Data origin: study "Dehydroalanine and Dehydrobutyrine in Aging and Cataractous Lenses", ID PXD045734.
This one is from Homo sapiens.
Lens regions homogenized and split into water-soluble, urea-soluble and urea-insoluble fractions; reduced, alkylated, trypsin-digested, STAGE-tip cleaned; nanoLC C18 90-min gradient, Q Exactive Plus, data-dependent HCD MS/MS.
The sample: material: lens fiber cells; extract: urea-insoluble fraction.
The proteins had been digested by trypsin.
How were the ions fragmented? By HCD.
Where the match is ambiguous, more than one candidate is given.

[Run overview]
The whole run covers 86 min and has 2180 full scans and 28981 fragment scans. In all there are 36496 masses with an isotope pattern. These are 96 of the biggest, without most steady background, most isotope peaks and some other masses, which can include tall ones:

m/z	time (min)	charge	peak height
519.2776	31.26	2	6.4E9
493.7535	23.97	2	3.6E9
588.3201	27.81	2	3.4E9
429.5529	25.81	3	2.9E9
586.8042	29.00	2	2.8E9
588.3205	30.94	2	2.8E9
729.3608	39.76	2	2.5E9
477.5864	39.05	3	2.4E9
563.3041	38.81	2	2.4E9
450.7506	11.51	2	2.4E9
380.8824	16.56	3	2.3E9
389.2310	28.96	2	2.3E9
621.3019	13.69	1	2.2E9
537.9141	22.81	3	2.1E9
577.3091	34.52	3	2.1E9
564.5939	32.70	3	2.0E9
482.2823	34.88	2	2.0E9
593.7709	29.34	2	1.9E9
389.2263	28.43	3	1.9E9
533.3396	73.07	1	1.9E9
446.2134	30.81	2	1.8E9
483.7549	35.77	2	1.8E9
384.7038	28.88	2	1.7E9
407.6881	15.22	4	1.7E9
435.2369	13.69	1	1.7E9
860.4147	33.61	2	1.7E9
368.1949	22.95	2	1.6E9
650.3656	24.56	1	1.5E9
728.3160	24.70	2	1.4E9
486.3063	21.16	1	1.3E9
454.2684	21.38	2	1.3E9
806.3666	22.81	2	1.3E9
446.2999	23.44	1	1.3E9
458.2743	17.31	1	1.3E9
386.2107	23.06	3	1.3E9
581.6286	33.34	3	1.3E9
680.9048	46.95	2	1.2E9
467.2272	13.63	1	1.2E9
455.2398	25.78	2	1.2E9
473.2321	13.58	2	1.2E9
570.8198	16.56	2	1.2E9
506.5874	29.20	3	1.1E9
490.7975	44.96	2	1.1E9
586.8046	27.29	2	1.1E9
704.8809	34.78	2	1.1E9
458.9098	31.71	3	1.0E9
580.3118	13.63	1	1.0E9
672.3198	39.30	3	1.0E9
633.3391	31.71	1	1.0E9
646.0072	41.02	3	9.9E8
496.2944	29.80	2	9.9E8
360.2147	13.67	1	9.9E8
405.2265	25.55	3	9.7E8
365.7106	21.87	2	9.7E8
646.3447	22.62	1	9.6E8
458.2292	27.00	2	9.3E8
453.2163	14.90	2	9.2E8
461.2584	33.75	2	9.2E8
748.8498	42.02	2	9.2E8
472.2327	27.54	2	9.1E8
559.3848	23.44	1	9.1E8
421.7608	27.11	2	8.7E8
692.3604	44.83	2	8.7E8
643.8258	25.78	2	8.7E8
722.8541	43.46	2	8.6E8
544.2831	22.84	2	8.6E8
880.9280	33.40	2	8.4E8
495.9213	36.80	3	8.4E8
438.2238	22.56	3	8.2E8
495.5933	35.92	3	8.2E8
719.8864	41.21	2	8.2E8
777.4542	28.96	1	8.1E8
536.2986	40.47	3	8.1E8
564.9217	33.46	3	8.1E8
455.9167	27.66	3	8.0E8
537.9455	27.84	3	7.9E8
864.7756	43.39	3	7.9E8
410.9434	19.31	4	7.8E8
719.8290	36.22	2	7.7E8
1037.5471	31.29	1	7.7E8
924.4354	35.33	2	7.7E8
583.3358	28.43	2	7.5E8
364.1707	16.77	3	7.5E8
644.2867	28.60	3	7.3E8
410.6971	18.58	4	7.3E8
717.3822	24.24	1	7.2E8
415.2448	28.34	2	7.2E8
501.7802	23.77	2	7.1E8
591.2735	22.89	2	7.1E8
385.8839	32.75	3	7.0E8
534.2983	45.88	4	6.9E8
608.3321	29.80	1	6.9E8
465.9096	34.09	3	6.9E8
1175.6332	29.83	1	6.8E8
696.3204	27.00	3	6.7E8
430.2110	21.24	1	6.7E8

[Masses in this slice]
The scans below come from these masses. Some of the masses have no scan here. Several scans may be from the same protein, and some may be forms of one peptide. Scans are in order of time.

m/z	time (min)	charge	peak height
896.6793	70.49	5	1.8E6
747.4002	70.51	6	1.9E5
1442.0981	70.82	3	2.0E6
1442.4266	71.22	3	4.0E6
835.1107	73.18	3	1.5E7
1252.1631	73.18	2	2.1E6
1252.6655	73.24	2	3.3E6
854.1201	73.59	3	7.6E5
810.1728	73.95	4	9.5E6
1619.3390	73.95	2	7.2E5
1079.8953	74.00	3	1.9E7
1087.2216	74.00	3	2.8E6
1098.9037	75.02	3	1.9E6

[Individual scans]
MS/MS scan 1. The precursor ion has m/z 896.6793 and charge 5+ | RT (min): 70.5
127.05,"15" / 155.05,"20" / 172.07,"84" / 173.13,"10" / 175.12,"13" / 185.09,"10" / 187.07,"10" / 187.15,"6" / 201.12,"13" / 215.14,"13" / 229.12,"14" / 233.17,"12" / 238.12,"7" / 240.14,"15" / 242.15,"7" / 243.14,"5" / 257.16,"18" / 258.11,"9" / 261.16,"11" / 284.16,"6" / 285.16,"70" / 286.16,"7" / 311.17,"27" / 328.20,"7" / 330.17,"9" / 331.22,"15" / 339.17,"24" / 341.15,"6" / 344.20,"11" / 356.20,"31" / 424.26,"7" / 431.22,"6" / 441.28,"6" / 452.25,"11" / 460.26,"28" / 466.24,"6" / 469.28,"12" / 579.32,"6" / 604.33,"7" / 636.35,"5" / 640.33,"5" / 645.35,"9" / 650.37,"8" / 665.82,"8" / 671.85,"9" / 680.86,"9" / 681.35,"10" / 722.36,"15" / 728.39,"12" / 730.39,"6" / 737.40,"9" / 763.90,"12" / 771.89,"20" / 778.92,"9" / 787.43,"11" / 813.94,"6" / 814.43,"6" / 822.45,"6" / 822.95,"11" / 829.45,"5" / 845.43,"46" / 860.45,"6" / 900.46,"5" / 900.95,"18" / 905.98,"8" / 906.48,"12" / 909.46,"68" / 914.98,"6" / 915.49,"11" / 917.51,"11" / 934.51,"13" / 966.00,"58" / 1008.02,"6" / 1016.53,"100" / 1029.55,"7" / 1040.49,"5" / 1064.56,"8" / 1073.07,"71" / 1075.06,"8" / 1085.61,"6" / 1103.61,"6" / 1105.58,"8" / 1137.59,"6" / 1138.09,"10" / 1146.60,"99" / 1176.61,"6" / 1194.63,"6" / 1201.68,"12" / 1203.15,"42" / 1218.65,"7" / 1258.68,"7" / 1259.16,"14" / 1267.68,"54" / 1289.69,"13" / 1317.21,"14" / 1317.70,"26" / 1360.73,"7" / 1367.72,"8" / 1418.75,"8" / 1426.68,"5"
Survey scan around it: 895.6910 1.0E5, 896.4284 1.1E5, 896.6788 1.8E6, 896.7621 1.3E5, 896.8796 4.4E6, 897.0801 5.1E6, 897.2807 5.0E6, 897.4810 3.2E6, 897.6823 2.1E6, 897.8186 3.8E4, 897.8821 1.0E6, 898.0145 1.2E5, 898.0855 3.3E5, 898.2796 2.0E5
Assignment: GNLALN[+0.9840]TLHPAVSVGQATTVEIFLTLQFVLC[+57.0215]IFATYDERR
Estimated confidence: 0.65
Alternatives: GNLALNTLHPAVSVGQ[+0.9840]ATTVEIFLTLQFVLC[+57.0215]IFATYDERR (confidence 0.15); GNLALNTLHPAVSVGQATTVEIFLTLQFVLC[+57.0215]IFATYDERR at M+1 (confidence 0.05)
The extra dalton could be deamidation or an isotope peak.
Fragment matches, assuming the first: {"b2-NH3": 155.05, "b2": 172.07, "int(TV-CO)": 173.13, "y1": 175.12, "int(TL-CO)": 187.15, "int(TV)": 201.12, "int(TL)": 215.14, "int(LN[+0.9840])": 229.12, "int(IF-CO)": 233.17, "int(LQ)": 242.15, "int(EI)": 243.14, "a3": 257.16, "int(IF)": 261.16, "b3": 285.16, "a4": 328.20, "int(LN[+0.9840]T)": 330.17, "y2": 331.22, "b4-NH3": 339.17, "b4": 356.20, "int(TTVE)": 431.22, "a5": 441.28, "b5-NH3": 452.25, "y3": 460.26, "b5": 469.28, "b13-H2O^2": 636.35, "b13^2": 645.35, "y10^2": 665.82, "y11^2": 722.36, "y12^2": 771.89, "b16^2": 787.43, "b17-H2O^2": 813.94, "b17-NH3^2": 814.43, "b17^2": 822.95, "y13^2": 845.43, "y14-H2O^2": 900.46, "y14-NH3^2": 900.95, "y14^2": 909.46, "y15^2": 966.00, "y16-NH3^2": 1008.02, "y16^2": 1016.53, "b21-NH3^2": 1029.55, "y8-NH3": 1040.49, "y17-NH3^2": 1064.56, "y17^2": 1073.07, "y18-H2O^2": 1137.59, "y18-NH3^2": 1138.09, "y18^2": 1146.60, "y19-NH3^2": 1194.63, "y19^2": 1203.15, "y20-NH3^2": 1259.16, "y20^2": 1267.68, "b13": 1289.69, "y21^2": 1317.21, "y21^2 M+1": 1317.70, "y22^2": 1367.72, "y11-NH3": 1426.68}

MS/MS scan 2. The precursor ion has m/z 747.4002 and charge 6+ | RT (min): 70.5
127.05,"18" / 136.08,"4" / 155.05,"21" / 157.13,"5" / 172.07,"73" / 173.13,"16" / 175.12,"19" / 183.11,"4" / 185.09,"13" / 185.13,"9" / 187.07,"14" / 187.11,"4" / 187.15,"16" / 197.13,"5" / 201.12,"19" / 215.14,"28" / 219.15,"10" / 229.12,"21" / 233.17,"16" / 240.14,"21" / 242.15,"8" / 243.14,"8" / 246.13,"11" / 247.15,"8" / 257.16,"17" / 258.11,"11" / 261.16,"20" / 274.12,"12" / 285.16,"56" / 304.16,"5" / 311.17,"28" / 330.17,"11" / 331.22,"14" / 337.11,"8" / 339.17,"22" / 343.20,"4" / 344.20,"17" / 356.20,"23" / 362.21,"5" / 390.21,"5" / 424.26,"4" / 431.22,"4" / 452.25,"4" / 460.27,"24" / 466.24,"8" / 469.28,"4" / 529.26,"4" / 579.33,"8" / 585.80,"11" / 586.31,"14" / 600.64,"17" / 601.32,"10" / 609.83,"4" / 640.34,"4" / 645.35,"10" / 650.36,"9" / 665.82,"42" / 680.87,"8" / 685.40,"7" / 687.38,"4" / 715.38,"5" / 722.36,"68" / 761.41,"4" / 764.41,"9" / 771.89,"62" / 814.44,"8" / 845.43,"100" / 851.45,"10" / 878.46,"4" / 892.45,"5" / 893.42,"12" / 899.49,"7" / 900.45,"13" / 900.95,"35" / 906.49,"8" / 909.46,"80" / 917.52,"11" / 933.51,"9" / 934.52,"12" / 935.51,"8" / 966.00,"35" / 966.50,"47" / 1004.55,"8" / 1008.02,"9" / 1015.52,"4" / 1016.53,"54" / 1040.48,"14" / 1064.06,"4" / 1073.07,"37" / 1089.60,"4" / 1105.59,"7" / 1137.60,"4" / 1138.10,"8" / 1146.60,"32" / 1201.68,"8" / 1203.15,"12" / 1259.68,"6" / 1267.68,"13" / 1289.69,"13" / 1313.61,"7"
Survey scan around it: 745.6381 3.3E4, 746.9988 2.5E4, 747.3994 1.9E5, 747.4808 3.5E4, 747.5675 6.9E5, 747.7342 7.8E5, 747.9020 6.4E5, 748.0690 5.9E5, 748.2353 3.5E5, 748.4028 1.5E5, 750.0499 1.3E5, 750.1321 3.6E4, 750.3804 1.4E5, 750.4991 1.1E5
Assignment: GNLALN[+0.9840]TLHPAVSVGQATTVEIFLTLQFVLC[+57.0215]IFATYDERR
Estimated confidence: 0.75
Alternatives: GNLALNTLHPAVSVGQ[+0.9840]ATTVEIFLTLQFVLC[+57.0215]IFATYDERR (confidence 0.10)
Fragment matches, assuming the first: {"imm. Y": 136.08, "b2-NH3": 155.05, "int(LA-CO)": 157.13, "b2": 172.07, "int(TV-CO)": 173.13, "y1": 175.12, "int(TV-H2O)": 183.11, "int(LA)": 185.13, "int(VS)": 187.11, "int(TL-CO)": 187.15, "int(TL-H2O)": 197.13, "int(TV)": 201.12, "int(TL)": 215.14, "int(FV-CO)": 219.15, "int(LN[+0.9840])": 229.12, "int(IF-CO)": 233.17, "int(LQ)": 242.15, "int(EI)": 243.14, "int(LC[+57.0215]-CO)": 246.13, "int(FV)": 247.15, "a3": 257.16, "int(IF)": 261.16, "int(LC[+57.0215])": 274.12, "b3": 285.16, "int(LN[+0.9840]T)": 330.17, "y2": 331.22, "b4-NH3": 339.17, "int(TLQ)": 343.20, "int(FLT-H2O)": 344.20, "b4": 356.20, "int(FLT)": 362.21, "int(EIF)": 390.21, "int(TTVE)": 431.22, "b5-NH3": 452.25, "y3": 460.27, "b5": 469.28, "y8^2": 529.26, "y9^2": 585.80, "b13^2": 645.35, "y10^2": 665.82, "y11^2": 722.36, "y12^2": 771.89, "y13^2": 845.43, "y21^3": 878.46, "y7-NH3": 893.42, "y14-H2O^2": 900.45, "y14-NH3^2": 900.95, "y14^2": 909.46, "y15^2": 966.00, "y15^2 M+1": 966.50, "y16-NH3^2": 1008.02, "b10-NH3": 1015.52, "y16^2": 1016.53, "y8-NH3": 1040.48, "y17-H2O^2": 1064.06, "y17^2": 1073.07, "y18-H2O^2": 1137.60, "y18-H2O^2 M+1": 1138.10, "y18^2": 1146.60, "y19^2": 1203.15, "y20^2": 1267.68, "b13": 1289.69, "y10-NH3": 1313.61}

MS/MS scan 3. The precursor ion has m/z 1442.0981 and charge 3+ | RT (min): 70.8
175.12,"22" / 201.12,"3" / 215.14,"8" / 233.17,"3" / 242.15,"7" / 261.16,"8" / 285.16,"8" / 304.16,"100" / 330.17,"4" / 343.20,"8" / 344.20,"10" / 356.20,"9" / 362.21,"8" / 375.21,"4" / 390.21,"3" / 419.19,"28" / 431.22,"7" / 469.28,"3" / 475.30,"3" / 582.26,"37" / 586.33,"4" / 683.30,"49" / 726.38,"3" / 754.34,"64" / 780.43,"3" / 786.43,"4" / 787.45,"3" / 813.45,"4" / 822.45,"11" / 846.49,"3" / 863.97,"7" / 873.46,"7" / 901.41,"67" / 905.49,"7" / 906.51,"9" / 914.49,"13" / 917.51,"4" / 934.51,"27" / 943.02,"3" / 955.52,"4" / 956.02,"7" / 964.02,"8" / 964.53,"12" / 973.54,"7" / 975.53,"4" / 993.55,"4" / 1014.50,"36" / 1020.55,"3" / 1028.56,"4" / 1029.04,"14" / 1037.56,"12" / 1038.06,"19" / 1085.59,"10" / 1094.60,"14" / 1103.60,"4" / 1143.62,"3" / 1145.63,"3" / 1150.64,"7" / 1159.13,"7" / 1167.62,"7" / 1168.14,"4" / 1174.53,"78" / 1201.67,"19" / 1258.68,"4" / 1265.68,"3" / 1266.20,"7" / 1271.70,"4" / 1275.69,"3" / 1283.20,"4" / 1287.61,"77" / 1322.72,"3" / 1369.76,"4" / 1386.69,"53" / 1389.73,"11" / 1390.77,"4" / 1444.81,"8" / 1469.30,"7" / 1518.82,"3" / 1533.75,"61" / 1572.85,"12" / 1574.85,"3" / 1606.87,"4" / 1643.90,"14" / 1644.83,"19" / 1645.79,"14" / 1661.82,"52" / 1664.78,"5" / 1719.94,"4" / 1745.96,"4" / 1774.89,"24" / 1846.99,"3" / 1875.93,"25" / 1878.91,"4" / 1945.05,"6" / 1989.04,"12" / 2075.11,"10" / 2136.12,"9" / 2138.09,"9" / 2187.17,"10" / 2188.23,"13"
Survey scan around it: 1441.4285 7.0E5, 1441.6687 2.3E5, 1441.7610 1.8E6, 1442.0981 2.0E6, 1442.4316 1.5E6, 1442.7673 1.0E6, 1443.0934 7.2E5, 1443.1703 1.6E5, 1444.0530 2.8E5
Assignment: GNLALNTLHPAVSVGQATTVEIFLTLQFVLC[+57.0215]IFATYDER at M+2
Estimated confidence: 0.99
Alternatives: none found
Fragment matches: {"y1": 175.12, "int(TV)": 201.12, "int(TL)": 215.14, "int(IF-CO)": 233.17, "int(LQ)": 242.15, "int(IF)": 261.16, "b3": 285.16, "y2": 304.16, "int(TVE)": 330.17, "int(TLQ)": 343.20, "int(FLT-H2O)": 344.20, "b4": 356.20, "int(FLT)": 362.21, "int(QFV)": 375.21, "int(EIF)": 390.21, "y3": 419.19, "int(TTVE)": 431.22, "b5": 469.28, "int(IFLT)": 475.30, "y4": 582.26, "y5": 683.30, "y6": 754.34, "b8-NH3": 780.43, "b17-H2O^2": 813.45, "b17^2": 822.45, "b18-H2O^2": 863.97, "y7": 901.41, "b19-H2O^2": 914.49, "b9": 934.51, "b20-H2O^2": 964.02, "b20-NH3^2": 964.53, "y8": 1014.50, "b21-H2O^2": 1028.56, "b21-NH3^2": 1029.04, "b21^2": 1037.56, "b21^2 M+1": 1038.06, "b11-NH3": 1085.59, "b23-NH3^2": 1159.13, "b23^2": 1167.62, "y9": 1174.53, "b12": 1201.67, "b25-H2O^2": 1265.68, "b25-NH3^2": 1266.20, "b13-NH3": 1271.70, "y10": 1287.61, "b26-NH3^2": 1322.72, "b14-H2O": 1369.76, "y11": 1386.69, "b15": 1444.81, "y12": 1533.75, "b16": 1572.85, "b17": 1643.90, "y13": 1661.82, "y14": 1774.89, "y15": 1875.93, "b20": 1945.05, "y16": 1989.04, "y17": 2136.12, "b22": 2187.17}

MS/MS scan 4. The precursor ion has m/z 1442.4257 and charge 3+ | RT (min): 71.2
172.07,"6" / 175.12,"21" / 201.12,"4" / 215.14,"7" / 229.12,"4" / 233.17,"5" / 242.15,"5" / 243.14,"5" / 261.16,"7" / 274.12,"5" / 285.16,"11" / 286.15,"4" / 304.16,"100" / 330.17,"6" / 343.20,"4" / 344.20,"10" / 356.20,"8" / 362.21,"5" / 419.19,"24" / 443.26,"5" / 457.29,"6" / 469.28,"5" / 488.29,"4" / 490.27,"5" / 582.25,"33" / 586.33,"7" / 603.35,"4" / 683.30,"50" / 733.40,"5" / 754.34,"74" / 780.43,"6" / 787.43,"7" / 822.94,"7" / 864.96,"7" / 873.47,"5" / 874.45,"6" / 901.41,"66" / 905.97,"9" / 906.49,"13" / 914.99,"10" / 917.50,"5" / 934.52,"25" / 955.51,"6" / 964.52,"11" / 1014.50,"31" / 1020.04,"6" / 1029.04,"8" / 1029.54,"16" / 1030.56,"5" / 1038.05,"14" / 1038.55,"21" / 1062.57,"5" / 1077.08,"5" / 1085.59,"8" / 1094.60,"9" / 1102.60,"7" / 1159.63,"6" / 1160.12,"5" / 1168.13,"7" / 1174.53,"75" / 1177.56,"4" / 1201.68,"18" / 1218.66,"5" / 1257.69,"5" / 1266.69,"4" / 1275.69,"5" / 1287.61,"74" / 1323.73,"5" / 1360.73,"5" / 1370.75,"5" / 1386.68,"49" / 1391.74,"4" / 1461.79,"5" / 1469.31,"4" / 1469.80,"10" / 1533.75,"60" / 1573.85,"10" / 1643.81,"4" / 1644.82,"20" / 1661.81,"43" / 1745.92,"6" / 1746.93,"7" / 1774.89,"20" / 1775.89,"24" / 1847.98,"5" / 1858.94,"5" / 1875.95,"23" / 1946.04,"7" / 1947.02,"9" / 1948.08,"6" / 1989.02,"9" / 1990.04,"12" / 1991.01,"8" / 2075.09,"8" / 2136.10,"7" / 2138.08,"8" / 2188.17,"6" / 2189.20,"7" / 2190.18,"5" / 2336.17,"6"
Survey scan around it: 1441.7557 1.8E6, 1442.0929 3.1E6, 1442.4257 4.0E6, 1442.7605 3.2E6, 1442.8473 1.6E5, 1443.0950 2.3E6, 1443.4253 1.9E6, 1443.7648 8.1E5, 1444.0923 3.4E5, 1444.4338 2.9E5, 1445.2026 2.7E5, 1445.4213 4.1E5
Assignment: GNLALNTLHPAVSVGQ[+0.9840]ATTVEIFLTLQFVLC[+57.0215]IFATYDER at M+2
Estimated confidence: 0.90
Alternatives: none found
Fragment matches: {"b2": 172.07, "y1": 175.12, "int(TV)": 201.12, "int(TL)": 215.14, "int(VE)": 229.12, "int(IF-CO)": 233.17, "int(LQ)": 242.15, "int(EI)": 243.14, "int(IF)": 261.16, "int(LC[+57.0215])": 274.12, "b3": 285.16, "y2-H2O": 286.15, "y2": 304.16, "int(TVE)": 330.17, "int(TLQ)": 343.20, "int(FLT-H2O)": 344.20, "b4": 356.20, "int(FLT)": 362.21, "y3": 419.19, "b5": 469.28, "int(LQFV)": 488.29, "int(TLQF)": 490.27, "y4": 582.25, "y5": 683.30, "y6": 754.34, "b8-NH3": 780.43, "b16^2": 787.43, "b17^2": 822.94, "b18-NH3^2": 864.96, "b18^2": 873.47, "y7": 901.41, "b19-H2O^2": 914.99, "b9": 934.52, "b20-H2O^2": 964.52, "y8": 1014.50, "b21-H2O^2": 1029.04, "b21-NH3^2": 1029.54, "b21^2": 1038.05, "b21^2 M+1": 1038.55, "b11-NH3": 1085.59, "b22^2": 1094.60, "b11": 1102.60, "b23^2": 1168.13, "y9": 1174.53, "b12": 1201.68, "b25-NH3^2": 1266.69, "y10": 1287.61, "b14-NH3": 1370.75, "y11": 1386.68, "b28^2": 1469.31, "b28^2 M+1": 1469.80, "y12": 1533.75, "b16": 1573.85, "y13-H2O": 1643.81, "y13-H2O M+1": 1644.82, "y13": 1661.81, "b18": 1745.92, "y14": 1774.89, "y14 M+1": 1775.89, "y15": 1875.95, "b20": 1946.04, "y16": 1989.02, "y16 M+1": 1990.04, "b21": 2075.09, "y17": 2136.10, "b22": 2188.17}

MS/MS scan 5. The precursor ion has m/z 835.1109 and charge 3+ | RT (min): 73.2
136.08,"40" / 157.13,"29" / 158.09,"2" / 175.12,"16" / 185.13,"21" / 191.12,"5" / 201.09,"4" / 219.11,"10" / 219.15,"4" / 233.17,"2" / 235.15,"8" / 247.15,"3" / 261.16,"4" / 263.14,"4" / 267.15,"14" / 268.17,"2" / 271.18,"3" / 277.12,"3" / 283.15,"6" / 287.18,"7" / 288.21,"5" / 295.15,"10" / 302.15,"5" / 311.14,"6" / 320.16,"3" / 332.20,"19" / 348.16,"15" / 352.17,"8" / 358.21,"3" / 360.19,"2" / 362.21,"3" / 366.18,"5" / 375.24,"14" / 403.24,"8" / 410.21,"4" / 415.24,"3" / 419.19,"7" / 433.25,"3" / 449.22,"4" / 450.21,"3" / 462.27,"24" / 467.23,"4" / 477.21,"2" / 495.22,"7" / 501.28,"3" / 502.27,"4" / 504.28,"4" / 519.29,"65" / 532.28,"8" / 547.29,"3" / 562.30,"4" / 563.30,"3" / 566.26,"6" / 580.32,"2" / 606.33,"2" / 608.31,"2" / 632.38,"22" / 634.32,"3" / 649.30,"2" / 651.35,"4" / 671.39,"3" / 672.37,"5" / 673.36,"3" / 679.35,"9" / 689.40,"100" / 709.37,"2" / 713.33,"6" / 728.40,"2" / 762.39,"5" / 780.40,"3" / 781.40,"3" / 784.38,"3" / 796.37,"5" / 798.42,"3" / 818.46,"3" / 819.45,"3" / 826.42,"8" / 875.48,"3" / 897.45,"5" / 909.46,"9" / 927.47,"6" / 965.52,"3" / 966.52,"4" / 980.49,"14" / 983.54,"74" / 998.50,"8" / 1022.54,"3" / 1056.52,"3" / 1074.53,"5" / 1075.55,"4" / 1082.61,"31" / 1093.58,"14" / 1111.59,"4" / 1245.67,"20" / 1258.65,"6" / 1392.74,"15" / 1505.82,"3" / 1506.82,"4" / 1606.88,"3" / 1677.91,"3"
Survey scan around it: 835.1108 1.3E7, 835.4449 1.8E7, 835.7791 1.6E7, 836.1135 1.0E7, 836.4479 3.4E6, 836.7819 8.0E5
Assignment: AIFAEFFATLFYVFFGLGSSLR
Estimated confidence: 0.99
Alternatives: none found
Fragment matches: {"imm. Y": 136.08, "a2": 157.13, "y1-NH3": 158.09, "y1": 175.12, "b2": 185.13, "int(FA-CO)": 191.12, "int(AE)": 201.09, "int(FA)": 219.11, "int(VF-CO)": 219.15, "int(IF-CO)": 233.17, "int(YV-CO)": 235.15, "int(VF)": 247.15, "int(IF)": 261.16, "int(YV)": 263.14, "int(FF-CO)": 267.15, "y2-NH3": 271.18, "int(EF)": 277.12, "int(FY-CO)": 283.15, "y2": 288.21, "int(FF)": 295.15, "int(FAT-H2O)": 302.15, "int(FY)": 311.14, "int(FAT)": 320.16, "b3": 332.20, "int(FAE)": 348.16, "int(FFG)": 352.17, "y3-NH3": 358.21, "int(TLF)": 362.21, "int(FFA)": 366.18, "y3": 375.24, "b4": 403.24, "int(FYV)": 410.21, "int(FATL)": 433.25, "y4": 462.27, "int(FFAT)": 467.23, "int(FAEF)": 495.22, "y5-H2O": 501.28, "y5-NH3": 502.27, "a5": 504.28, "y5": 519.29, "b5": 532.28, "y6": 632.38, "a6": 651.35, "y7-H2O": 671.39, "y7-NH3": 672.37, "b6": 679.35, "y7": 689.40, "a7": 798.42, "y8-H2O": 818.46, "y8-NH3": 819.45, "b7": 826.42, "b8": 897.45, "y9-H2O": 965.52, "y9-H2O M+1": 966.52, "b9-H2O": 980.49, "y9": 983.54, "b9": 998.50, "y10": 1082.61, "b10-H2O": 1093.58, "b10": 1111.59, "y11": 1245.67, "b11": 1258.65, "y12": 1392.74, "y13": 1505.82, "y13 M+1": 1506.82, "y14": 1606.88, "y15": 1677.91}

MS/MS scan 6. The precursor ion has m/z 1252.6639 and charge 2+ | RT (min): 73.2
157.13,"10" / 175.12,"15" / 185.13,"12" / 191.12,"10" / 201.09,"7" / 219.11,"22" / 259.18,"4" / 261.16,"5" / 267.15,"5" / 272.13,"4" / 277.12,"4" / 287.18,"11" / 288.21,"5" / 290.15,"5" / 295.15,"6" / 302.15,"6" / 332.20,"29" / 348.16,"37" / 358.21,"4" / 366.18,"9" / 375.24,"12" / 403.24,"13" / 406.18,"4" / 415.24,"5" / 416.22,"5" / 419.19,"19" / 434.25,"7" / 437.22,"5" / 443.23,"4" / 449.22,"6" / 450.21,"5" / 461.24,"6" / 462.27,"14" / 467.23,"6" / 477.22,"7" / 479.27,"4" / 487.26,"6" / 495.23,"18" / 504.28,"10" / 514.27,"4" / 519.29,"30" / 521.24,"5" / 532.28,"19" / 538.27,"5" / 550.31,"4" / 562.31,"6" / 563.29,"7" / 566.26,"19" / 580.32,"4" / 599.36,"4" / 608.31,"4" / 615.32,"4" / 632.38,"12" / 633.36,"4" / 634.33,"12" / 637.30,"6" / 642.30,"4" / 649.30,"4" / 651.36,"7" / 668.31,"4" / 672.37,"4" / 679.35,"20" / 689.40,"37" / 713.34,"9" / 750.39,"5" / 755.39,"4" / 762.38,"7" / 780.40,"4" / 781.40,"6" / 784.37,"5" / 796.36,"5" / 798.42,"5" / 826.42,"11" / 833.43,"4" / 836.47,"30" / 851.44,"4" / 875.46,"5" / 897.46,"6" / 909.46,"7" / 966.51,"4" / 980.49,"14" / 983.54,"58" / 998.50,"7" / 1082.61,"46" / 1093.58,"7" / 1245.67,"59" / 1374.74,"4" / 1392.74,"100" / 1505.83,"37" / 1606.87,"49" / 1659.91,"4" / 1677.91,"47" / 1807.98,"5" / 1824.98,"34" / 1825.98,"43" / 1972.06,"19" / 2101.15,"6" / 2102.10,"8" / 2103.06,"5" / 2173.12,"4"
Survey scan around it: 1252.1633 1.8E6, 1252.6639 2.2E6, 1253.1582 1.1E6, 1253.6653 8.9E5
Assignment: AIFAEFFATLFYVFFGLGSSLR at M+1
Estimated confidence: 0.99
Alternatives: none found
Fragment matches: {"a2": 157.13, "y1": 175.12, "b2": 185.13, "int(FA-CO)": 191.12, "int(AE)": 201.09, "int(FA)": 219.11, "int(IF)": 261.16, "int(FF-CO)": 267.15, "int(EF)": 277.12, "y2": 288.21, "int(FF)": 295.15, "b3": 332.20, "int(FAE)": 348.16, "y3-NH3": 358.21, "int(FFA)": 366.18, "y3": 375.24, "b4": 403.24, "int(IFAE)": 461.24, "y4": 462.27, "int(FFAT)": 467.23, "int(FAEF)": 495.23, "a5": 504.28, "b5-H2O": 514.27, "y5": 519.29, "b5": 532.28, "y6": 632.38, "a6": 651.36, "y7-NH3": 672.37, "b6": 679.35, "y7": 689.40, "b7": 826.42, "y8": 836.47, "b8": 897.46, "y9-NH3": 966.51, "b9-H2O": 980.49, "y9": 983.54, "b9": 998.50, "y10": 1082.61, "b10-H2O": 1093.58, "y11": 1245.67, "y12-H2O": 1374.74, "y12": 1392.74, "y13": 1505.83, "y14": 1606.87, "y15-H2O": 1659.91, "y15": 1677.91, "y16": 1824.98, "y16 M+1": 1825.98, "y17": 1972.06}

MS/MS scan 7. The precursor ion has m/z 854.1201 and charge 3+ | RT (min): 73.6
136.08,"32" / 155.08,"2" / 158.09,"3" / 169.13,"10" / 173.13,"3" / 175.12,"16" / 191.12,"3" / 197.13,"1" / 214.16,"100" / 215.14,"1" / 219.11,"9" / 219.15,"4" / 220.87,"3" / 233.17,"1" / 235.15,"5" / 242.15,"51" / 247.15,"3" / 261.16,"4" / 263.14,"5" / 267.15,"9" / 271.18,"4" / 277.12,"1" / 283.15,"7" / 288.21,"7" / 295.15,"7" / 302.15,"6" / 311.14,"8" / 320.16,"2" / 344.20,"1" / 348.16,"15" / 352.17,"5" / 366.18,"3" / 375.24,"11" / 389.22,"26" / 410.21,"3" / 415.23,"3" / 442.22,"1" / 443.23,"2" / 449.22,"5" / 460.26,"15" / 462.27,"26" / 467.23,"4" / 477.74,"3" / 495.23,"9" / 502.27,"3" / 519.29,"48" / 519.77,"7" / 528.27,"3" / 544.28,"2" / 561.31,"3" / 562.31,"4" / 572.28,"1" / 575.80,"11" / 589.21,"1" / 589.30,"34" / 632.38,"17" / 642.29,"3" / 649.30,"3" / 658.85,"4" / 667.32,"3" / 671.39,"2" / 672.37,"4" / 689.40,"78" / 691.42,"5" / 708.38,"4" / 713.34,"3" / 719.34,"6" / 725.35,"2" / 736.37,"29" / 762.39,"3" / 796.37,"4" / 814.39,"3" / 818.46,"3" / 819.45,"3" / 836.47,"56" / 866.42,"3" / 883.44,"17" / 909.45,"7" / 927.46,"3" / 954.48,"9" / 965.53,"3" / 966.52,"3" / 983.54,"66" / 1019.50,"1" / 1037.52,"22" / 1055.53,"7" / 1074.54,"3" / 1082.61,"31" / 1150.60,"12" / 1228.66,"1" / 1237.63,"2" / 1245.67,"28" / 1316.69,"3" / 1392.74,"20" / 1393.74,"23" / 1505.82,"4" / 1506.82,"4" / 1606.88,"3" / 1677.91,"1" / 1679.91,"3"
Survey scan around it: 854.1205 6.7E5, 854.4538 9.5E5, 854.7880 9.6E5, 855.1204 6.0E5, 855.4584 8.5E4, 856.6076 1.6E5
Compared with scan 5, the neutral mass is about 57.03 Da heavier. Shared peaks include that scan's y7, y9, y10, y11, y12, y13, y14 and y15. Moved by the same mass: scan 5's b2 to 242.15, b3 to 389.22, b4 to 460.26, b5 to 589.30, b6 to 736.37.
Assignment: [+57.0215]-AIFAEFFATLFYVFFGLGSSLR
Estimated confidence: 0.70
Alternatives: none found
Fragment matches: {"imm. Y": 136.08, "y1-NH3": 158.09, "y1": 175.12, "int(FA-CO)": 191.12, "int(TL-H2O)": 197.13, "a2": 214.16, "int(TL)": 215.14, "int(FA)": 219.11, "int(VF-CO)": 219.15, "int(IF-CO)": 233.17, "int(YV-CO)": 235.15, "b2": 242.15, "int(VF)": 247.15, "int(IF)": 261.16, "int(YV)": 263.14, "int(FF-CO)": 267.15, "y2-NH3": 271.18, "int(EF)": 277.12, "int(FY-CO)": 283.15, "y2": 288.21, "int(FF)": 295.15, "int(FAT-H2O)": 302.15, "int(FY)": 311.14, "int(FAT)": 320.16, "int(FAE)": 348.16, "int(FFG)": 352.17, "int(FFA)": 366.18, "y3": 375.24, "b3": 389.22, "int(FYV)": 410.21, "b4": 460.26, "y4": 462.27, "int(FFAT)": 467.23, "int(FAEF)": 495.23, "y5-NH3": 502.27, "y5": 519.29, "a5": 561.31, "b5": 589.30, "y6": 632.38, "y7-H2O": 671.39, "y7-NH3": 672.37, "y7": 689.40, "a6": 708.38, "b6": 736.37, "y8-H2O": 818.46, "y8-NH3": 819.45, "y8": 836.47, "b7": 883.44, "b8": 954.48, "y9-H2O": 965.53, "y9-NH3": 966.52, "y9": 983.54, "b9-H2O": 1037.52, "b9": 1055.53, "y10": 1082.61, "b10-H2O": 1150.60, "y11": 1245.67, "y12": 1392.74, "y12 M+1": 1393.74, "y13": 1505.82, "y13 M+1": 1506.82, "y14": 1606.88, "y15": 1677.91}

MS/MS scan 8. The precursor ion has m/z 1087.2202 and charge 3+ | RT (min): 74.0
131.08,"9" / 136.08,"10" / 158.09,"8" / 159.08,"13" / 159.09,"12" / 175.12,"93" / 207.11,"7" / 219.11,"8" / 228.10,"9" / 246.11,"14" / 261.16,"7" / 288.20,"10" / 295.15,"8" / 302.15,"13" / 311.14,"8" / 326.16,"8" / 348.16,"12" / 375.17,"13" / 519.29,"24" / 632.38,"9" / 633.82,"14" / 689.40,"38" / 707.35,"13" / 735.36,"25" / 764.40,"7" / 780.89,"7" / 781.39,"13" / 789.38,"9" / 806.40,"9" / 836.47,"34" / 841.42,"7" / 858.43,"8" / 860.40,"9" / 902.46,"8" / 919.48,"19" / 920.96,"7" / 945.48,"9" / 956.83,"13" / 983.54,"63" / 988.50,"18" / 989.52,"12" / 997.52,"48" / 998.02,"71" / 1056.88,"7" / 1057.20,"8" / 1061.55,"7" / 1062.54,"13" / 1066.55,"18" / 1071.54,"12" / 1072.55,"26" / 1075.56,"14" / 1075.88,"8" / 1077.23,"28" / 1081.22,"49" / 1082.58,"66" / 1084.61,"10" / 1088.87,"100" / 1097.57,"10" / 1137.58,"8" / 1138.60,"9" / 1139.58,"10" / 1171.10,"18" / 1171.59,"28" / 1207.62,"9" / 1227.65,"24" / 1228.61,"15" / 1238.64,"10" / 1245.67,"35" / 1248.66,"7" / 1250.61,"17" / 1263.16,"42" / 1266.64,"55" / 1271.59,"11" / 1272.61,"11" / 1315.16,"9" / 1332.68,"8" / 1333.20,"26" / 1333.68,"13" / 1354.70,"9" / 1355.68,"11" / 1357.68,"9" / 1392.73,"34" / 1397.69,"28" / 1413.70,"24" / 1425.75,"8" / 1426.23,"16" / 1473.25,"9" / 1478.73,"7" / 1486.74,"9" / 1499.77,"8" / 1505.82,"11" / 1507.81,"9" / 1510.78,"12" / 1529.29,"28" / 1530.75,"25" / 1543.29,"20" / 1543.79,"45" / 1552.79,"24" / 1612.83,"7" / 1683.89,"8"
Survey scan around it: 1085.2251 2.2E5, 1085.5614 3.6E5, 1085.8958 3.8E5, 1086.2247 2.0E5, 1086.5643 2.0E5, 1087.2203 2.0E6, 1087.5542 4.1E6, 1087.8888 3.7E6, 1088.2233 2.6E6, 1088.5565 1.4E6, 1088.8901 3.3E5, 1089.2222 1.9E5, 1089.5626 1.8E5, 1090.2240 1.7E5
Assignment: unknown

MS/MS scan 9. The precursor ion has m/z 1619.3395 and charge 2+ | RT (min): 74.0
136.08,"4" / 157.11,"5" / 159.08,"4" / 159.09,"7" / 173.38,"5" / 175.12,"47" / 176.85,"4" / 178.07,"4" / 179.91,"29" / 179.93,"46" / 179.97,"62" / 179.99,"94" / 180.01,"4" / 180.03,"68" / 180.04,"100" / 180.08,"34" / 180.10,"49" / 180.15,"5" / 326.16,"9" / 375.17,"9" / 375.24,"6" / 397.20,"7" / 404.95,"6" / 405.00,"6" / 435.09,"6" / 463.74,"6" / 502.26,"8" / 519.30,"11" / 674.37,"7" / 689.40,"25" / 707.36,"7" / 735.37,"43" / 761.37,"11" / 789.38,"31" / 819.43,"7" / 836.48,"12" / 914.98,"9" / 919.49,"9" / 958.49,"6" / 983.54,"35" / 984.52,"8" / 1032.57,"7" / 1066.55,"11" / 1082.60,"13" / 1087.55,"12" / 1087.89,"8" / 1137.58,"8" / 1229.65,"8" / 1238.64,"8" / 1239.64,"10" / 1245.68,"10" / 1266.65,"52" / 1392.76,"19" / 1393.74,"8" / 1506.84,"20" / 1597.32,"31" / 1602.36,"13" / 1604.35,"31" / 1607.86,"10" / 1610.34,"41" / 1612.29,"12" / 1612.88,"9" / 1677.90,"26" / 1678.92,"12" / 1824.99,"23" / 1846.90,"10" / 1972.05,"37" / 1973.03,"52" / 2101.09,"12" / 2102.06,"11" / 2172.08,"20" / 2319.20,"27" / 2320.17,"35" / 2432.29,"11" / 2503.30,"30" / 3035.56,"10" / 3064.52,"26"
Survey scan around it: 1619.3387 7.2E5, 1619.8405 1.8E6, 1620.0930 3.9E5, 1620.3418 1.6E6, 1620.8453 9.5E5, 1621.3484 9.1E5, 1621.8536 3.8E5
Against scan 5, this peptide measures about 734.35 Da heavier. Recurring here: scan 5's y3, y5, y7, y9, y10, y11, y12 and y15. Moved by the same mass: that scan's b2 to 919.49 (b8 here), b3 to 1066.55 (b9 here), b4 to 1137.58 (b10 here), b5 to 1266.65 (b11 here).
Assignment: SASFWRAIFAEFFATLFYVFFGLGSSLR
Estimated confidence: 0.99
Alternatives: none found
Fragment matches: {"imm. Y": 136.08, "y1-H2O": 157.11, "b2": 159.08, "imm. W": 159.09, "y1": 175.12, "b4-H2O": 375.17, "y3": 375.24, "y5-NH3": 502.26, "y5": 519.30, "y7": 689.40, "b6": 735.37, "b7-NH3": 789.38, "y8-NH3": 819.43, "y8": 836.48, "b16-NH3^2": 914.98, "b8": 919.49, "y9": 983.54, "b9": 1066.55, "y10": 1082.60, "b10": 1137.58, "a11": 1238.64, "a11 M+1": 1239.64, "y11": 1245.68, "b11": 1266.65, "y12": 1392.76, "prec-H2O^2": 1610.34, "y15": 1677.90, "y16": 1824.99, "y17": 1972.05, "y18": 2101.09, "y19": 2172.08, "y20": 2319.20, "y21": 2432.29, "y22": 2503.30}

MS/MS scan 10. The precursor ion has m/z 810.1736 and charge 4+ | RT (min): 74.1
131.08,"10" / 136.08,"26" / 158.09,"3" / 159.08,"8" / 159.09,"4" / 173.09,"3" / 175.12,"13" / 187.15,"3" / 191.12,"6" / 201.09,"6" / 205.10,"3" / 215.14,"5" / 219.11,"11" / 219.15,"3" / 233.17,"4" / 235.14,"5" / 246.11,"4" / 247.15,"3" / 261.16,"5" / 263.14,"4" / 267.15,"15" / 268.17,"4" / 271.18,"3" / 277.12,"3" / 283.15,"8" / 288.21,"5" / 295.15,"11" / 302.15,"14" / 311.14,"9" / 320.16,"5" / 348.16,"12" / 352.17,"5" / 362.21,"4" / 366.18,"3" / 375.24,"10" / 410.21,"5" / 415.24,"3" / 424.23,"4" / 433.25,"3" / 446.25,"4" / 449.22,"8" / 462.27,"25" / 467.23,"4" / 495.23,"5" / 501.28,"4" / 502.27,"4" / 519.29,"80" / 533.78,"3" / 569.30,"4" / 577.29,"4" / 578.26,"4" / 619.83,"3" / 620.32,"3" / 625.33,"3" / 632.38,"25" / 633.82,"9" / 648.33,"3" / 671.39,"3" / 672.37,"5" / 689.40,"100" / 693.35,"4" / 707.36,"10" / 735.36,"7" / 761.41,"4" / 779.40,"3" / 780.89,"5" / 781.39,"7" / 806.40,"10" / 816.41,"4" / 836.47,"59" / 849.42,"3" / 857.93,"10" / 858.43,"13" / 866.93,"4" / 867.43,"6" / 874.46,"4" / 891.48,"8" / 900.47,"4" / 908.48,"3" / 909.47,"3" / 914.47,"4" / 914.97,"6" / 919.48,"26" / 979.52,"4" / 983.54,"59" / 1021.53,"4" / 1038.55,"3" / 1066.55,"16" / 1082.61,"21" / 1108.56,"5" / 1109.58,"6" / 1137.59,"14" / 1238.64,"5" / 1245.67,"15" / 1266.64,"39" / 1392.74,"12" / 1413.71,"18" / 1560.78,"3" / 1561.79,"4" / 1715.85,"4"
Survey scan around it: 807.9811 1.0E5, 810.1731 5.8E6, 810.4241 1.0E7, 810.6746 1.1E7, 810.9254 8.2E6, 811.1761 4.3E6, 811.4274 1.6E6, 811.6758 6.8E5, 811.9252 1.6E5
The same neutral mass as scan 9, at another charge and at about the same time. The peaks in common include scan 9's y3, y5, y7, y8, y9, y10, y11 and y12.
Assignment: SASFWRAIFAEFFATLFYVFFGLGSSLR
Estimated confidence: 0.99
Alternatives: none found
Fragment matches: {"a2": 131.08, "imm. Y": 136.08, "y1-NH3": 158.09, "b2": 159.08, "imm. W": 159.09, "int(AT)": 173.09, "y1": 175.12, "int(TL-CO)": 187.15, "int(FA-CO)": 191.12, "int(AE)": 201.09, "int(FG)": 205.10, "int(TL)": 215.14, "int(FA)": 219.11, "int(VF-CO)": 219.15, "int(IF-CO)": 233.17, "int(YV-CO)": 235.14, "b3": 246.11, "int(VF)": 247.15, "int(IF)": 261.16, "int(YV)": 263.14, "int(FF-CO)": 267.15, "y2-NH3": 271.18, "int(EF)": 277.12, "int(FY-CO)": 283.15, "y2": 288.21, "int(FF)": 295.15, "int(FAT-H2O)": 302.15, "int(FY)": 311.14, "int(FAT)": 320.16, "int(FAE)": 348.16, "int(FFG)": 352.17, "int(TLF)": 362.21, "int(FFA)": 366.18, "y3": 375.24, "int(FYV)": 410.21, "int(FATL)": 433.25, "y4": 462.27, "int(FFAT)": 467.23, "int(FAEF)": 495.23, "y5-H2O": 501.28, "y5-NH3": 502.27, "y5": 519.29, "b9^2": 533.78, "b10^2": 569.30, "int(SFWR)": 577.29, "y6": 632.38, "b11^2": 633.82, "y7-H2O": 671.39, "y7-NH3": 672.37, "y7": 689.40, "b12^2": 707.36, "b6": 735.36, "b13^2": 780.89, "b13^2 M+1": 781.39, "b7": 806.40, "b14^2": 816.41, "y8": 836.47, "b15-H2O^2": 857.93, "b15-NH3^2": 858.43, "b15^2": 866.93, "b15^2 M+1": 867.43, "a8": 891.48, "b16-H2O^2": 914.47, "b16-NH3^2": 914.97, "b8": 919.48, "y9": 983.54, "b9": 1066.55, "y10": 1082.61, "b10": 1137.59, "a11": 1238.64, "y11": 1245.67, "b11": 1266.64, "y12": 1392.74, "b12": 1413.71, "b13": 1560.78, "b13 M+1": 1561.79}

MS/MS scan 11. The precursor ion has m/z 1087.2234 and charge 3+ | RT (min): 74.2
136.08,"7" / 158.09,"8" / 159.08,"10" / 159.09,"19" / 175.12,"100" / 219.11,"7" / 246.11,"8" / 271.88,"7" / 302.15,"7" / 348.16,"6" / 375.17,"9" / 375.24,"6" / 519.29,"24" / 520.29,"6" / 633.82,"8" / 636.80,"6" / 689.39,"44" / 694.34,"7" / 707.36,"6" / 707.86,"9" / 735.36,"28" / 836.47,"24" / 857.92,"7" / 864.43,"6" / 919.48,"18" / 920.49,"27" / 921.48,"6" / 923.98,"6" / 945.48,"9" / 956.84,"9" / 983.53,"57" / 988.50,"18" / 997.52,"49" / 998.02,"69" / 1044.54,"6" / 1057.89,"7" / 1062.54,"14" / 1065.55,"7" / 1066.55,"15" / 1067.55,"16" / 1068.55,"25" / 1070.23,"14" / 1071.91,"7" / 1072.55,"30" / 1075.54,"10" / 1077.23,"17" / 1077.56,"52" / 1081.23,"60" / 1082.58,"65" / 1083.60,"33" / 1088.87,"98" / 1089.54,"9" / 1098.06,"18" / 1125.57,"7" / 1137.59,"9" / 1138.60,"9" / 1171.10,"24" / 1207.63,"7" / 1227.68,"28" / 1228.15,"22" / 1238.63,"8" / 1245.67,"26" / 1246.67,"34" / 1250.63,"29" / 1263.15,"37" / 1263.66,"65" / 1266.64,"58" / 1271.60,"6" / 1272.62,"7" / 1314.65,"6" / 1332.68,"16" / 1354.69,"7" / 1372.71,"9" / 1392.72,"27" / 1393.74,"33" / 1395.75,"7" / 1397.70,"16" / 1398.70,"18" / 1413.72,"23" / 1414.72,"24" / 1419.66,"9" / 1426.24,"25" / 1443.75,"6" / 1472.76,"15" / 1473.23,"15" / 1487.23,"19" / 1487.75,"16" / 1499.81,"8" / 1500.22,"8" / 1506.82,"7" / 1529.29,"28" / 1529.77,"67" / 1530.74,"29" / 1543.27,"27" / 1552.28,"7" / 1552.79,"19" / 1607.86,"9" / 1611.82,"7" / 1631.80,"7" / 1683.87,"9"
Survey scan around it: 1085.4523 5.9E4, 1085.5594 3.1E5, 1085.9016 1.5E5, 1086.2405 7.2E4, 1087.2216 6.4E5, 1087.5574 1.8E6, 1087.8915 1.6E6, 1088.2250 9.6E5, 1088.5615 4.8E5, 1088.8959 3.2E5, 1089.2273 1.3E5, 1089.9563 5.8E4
Assignment: unidentified

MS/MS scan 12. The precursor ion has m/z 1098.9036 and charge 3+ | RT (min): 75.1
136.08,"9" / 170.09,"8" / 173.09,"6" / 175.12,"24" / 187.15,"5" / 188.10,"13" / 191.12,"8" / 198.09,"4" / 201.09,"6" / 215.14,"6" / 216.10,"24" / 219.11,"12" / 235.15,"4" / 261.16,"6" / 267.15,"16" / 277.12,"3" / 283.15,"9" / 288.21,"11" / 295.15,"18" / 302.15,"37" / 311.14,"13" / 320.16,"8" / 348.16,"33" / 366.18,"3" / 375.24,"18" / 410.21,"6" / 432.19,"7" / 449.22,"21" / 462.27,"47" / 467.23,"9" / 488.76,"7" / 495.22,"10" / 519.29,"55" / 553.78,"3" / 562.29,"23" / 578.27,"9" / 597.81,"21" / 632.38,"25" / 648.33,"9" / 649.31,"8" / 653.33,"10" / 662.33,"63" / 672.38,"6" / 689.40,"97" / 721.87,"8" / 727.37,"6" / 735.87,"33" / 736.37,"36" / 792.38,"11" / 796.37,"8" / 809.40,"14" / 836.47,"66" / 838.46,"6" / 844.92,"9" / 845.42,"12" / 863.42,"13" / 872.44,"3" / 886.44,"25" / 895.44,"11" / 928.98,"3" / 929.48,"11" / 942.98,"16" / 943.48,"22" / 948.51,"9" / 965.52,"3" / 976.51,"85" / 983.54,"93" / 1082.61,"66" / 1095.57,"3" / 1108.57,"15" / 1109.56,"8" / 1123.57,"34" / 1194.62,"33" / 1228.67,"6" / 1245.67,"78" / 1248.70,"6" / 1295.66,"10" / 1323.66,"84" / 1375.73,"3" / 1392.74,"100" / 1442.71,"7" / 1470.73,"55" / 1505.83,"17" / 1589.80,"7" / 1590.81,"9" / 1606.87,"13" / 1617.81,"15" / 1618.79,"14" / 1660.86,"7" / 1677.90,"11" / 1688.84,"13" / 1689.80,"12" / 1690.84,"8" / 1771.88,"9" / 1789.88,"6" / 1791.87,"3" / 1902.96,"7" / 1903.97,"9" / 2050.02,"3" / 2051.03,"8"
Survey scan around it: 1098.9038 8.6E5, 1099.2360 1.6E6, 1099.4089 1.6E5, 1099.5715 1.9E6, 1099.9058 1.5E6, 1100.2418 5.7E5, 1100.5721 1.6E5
Assignment: [+57.0215]-SASFWRAIFAEFFATLFYVFFGLGSSLR
Estimated confidence: 0.30
Alternatives: none found
Fragment matches: {"imm. Y": 136.08, "int(AT)": 173.09, "y1": 175.12, "int(TL-CO)": 187.15, "a2": 188.10, "int(FA-CO)": 191.12, "b2-H2O": 198.09, "int(AE)": 201.09, "int(TL)": 215.14, "b2": 216.10, "int(FA)": 219.11, "int(IF)": 261.16, "int(FF-CO)": 267.15, "int(EF)": 277.12, "int(FY-CO)": 283.15, "y2": 288.21, "int(FF)": 295.15, "int(FAT-H2O)": 302.15, "int(FY)": 311.14, "int(FAT)": 320.16, "int(FAE)": 348.16, "int(FFA)": 366.18, "y3": 375.24, "int(FYV)": 410.21, "b4-H2O": 432.19, "y4": 462.27, "int(FFAT)": 467.23, "b8^2": 488.76, "int(FAEF)": 495.22, "y5": 519.29, "b9-NH3^2": 553.78, "b9^2": 562.29, "b10^2": 597.81, "y6": 632.38, "b11-H2O^2": 653.33, "b11^2": 662.33, "y7": 689.40, "b12^2": 735.87, "b12^2 M+1": 736.37, "b6": 792.38, "b13^2": 809.40, "y8": 836.47, "b14^2": 844.92, "b7-H2O": 845.42, "b7": 863.42, "b15-H2O^2": 886.44, "b15^2": 895.44, "b16-H2O^2": 942.98, "b16-NH3^2": 943.48, "a8": 948.51, "y9-H2O": 965.52, "b8": 976.51, "y9": 983.54, "y10": 1082.61, "b9": 1123.57, "b10": 1194.62, "y11": 1245.67, "a11": 1295.66, "b11": 1323.66, "y12-NH3": 1375.73, "y12": 1392.74, "b12": 1470.73, "y13": 1505.83, "a13": 1589.80, "a13 M+1": 1590.81, "y14": 1606.87, "b13": 1617.81, "y15": 1677.90, "b14": 1688.84, "b15-H2O": 1771.88, "b15": 1789.88, "b16": 1902.96, "b16 M+1": 1903.97, "b17": 2050.02}

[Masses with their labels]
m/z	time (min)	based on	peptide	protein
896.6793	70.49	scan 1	GNLALN[+0.9840]TLHPAVSVGQATTVEIFLTLQFVLC[+57.0215]IFATYDERR (uncertain)	MIP
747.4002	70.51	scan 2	GNLALN[+0.9840]TLHPAVSVGQATTVEIFLTLQFVLC[+57.0215]IFATYDERR (uncertain)	MIP
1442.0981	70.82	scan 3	GNLALNTLHPAVSVGQATTVEIFLTLQFVLC[+57.0215]IFATYDER at M+2	MIP
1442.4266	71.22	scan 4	GNLALNTLHPAVSVGQ[+0.9840]ATTVEIFLTLQFVLC[+57.0215]IFATYDER at M+2	MIP
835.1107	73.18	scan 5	AIFAEFFATLFYVFFGLGSSLR	MIP
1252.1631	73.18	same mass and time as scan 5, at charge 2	AIFAEFFATLFYVFFGLGSSLR	MIP
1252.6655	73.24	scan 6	AIFAEFFATLFYVFFGLGSSLR at M+1	MIP
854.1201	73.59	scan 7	[+57.0215]-AIFAEFFATLFYVFFGLGSSLR (uncertain)	MIP, if the peptide is right
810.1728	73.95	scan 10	SASFWRAIFAEFFATLFYVFFGLGSSLR	MIP
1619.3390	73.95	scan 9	SASFWRAIFAEFFATLFYVFFGLGSSLR	MIP
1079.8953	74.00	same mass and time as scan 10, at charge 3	SASFWRAIFAEFFATLFYVFFGLGSSLR	MIP
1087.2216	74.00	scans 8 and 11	unknown	-
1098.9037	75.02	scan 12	[+57.0215]-SASFWRAIFAEFFATLFYVFFGLGSSLR (only a guess)	MIP, if the peptide is right

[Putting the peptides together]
- Scans 1, 2, 3, 4, 5, 6, 9 and 10: 4 peptides of Lens fiber major intrinsic protein (MIP, P30301). These scans cover residues 6-33 and 114-153 of its 263 residues. Scans 7 and 12 may belong here too.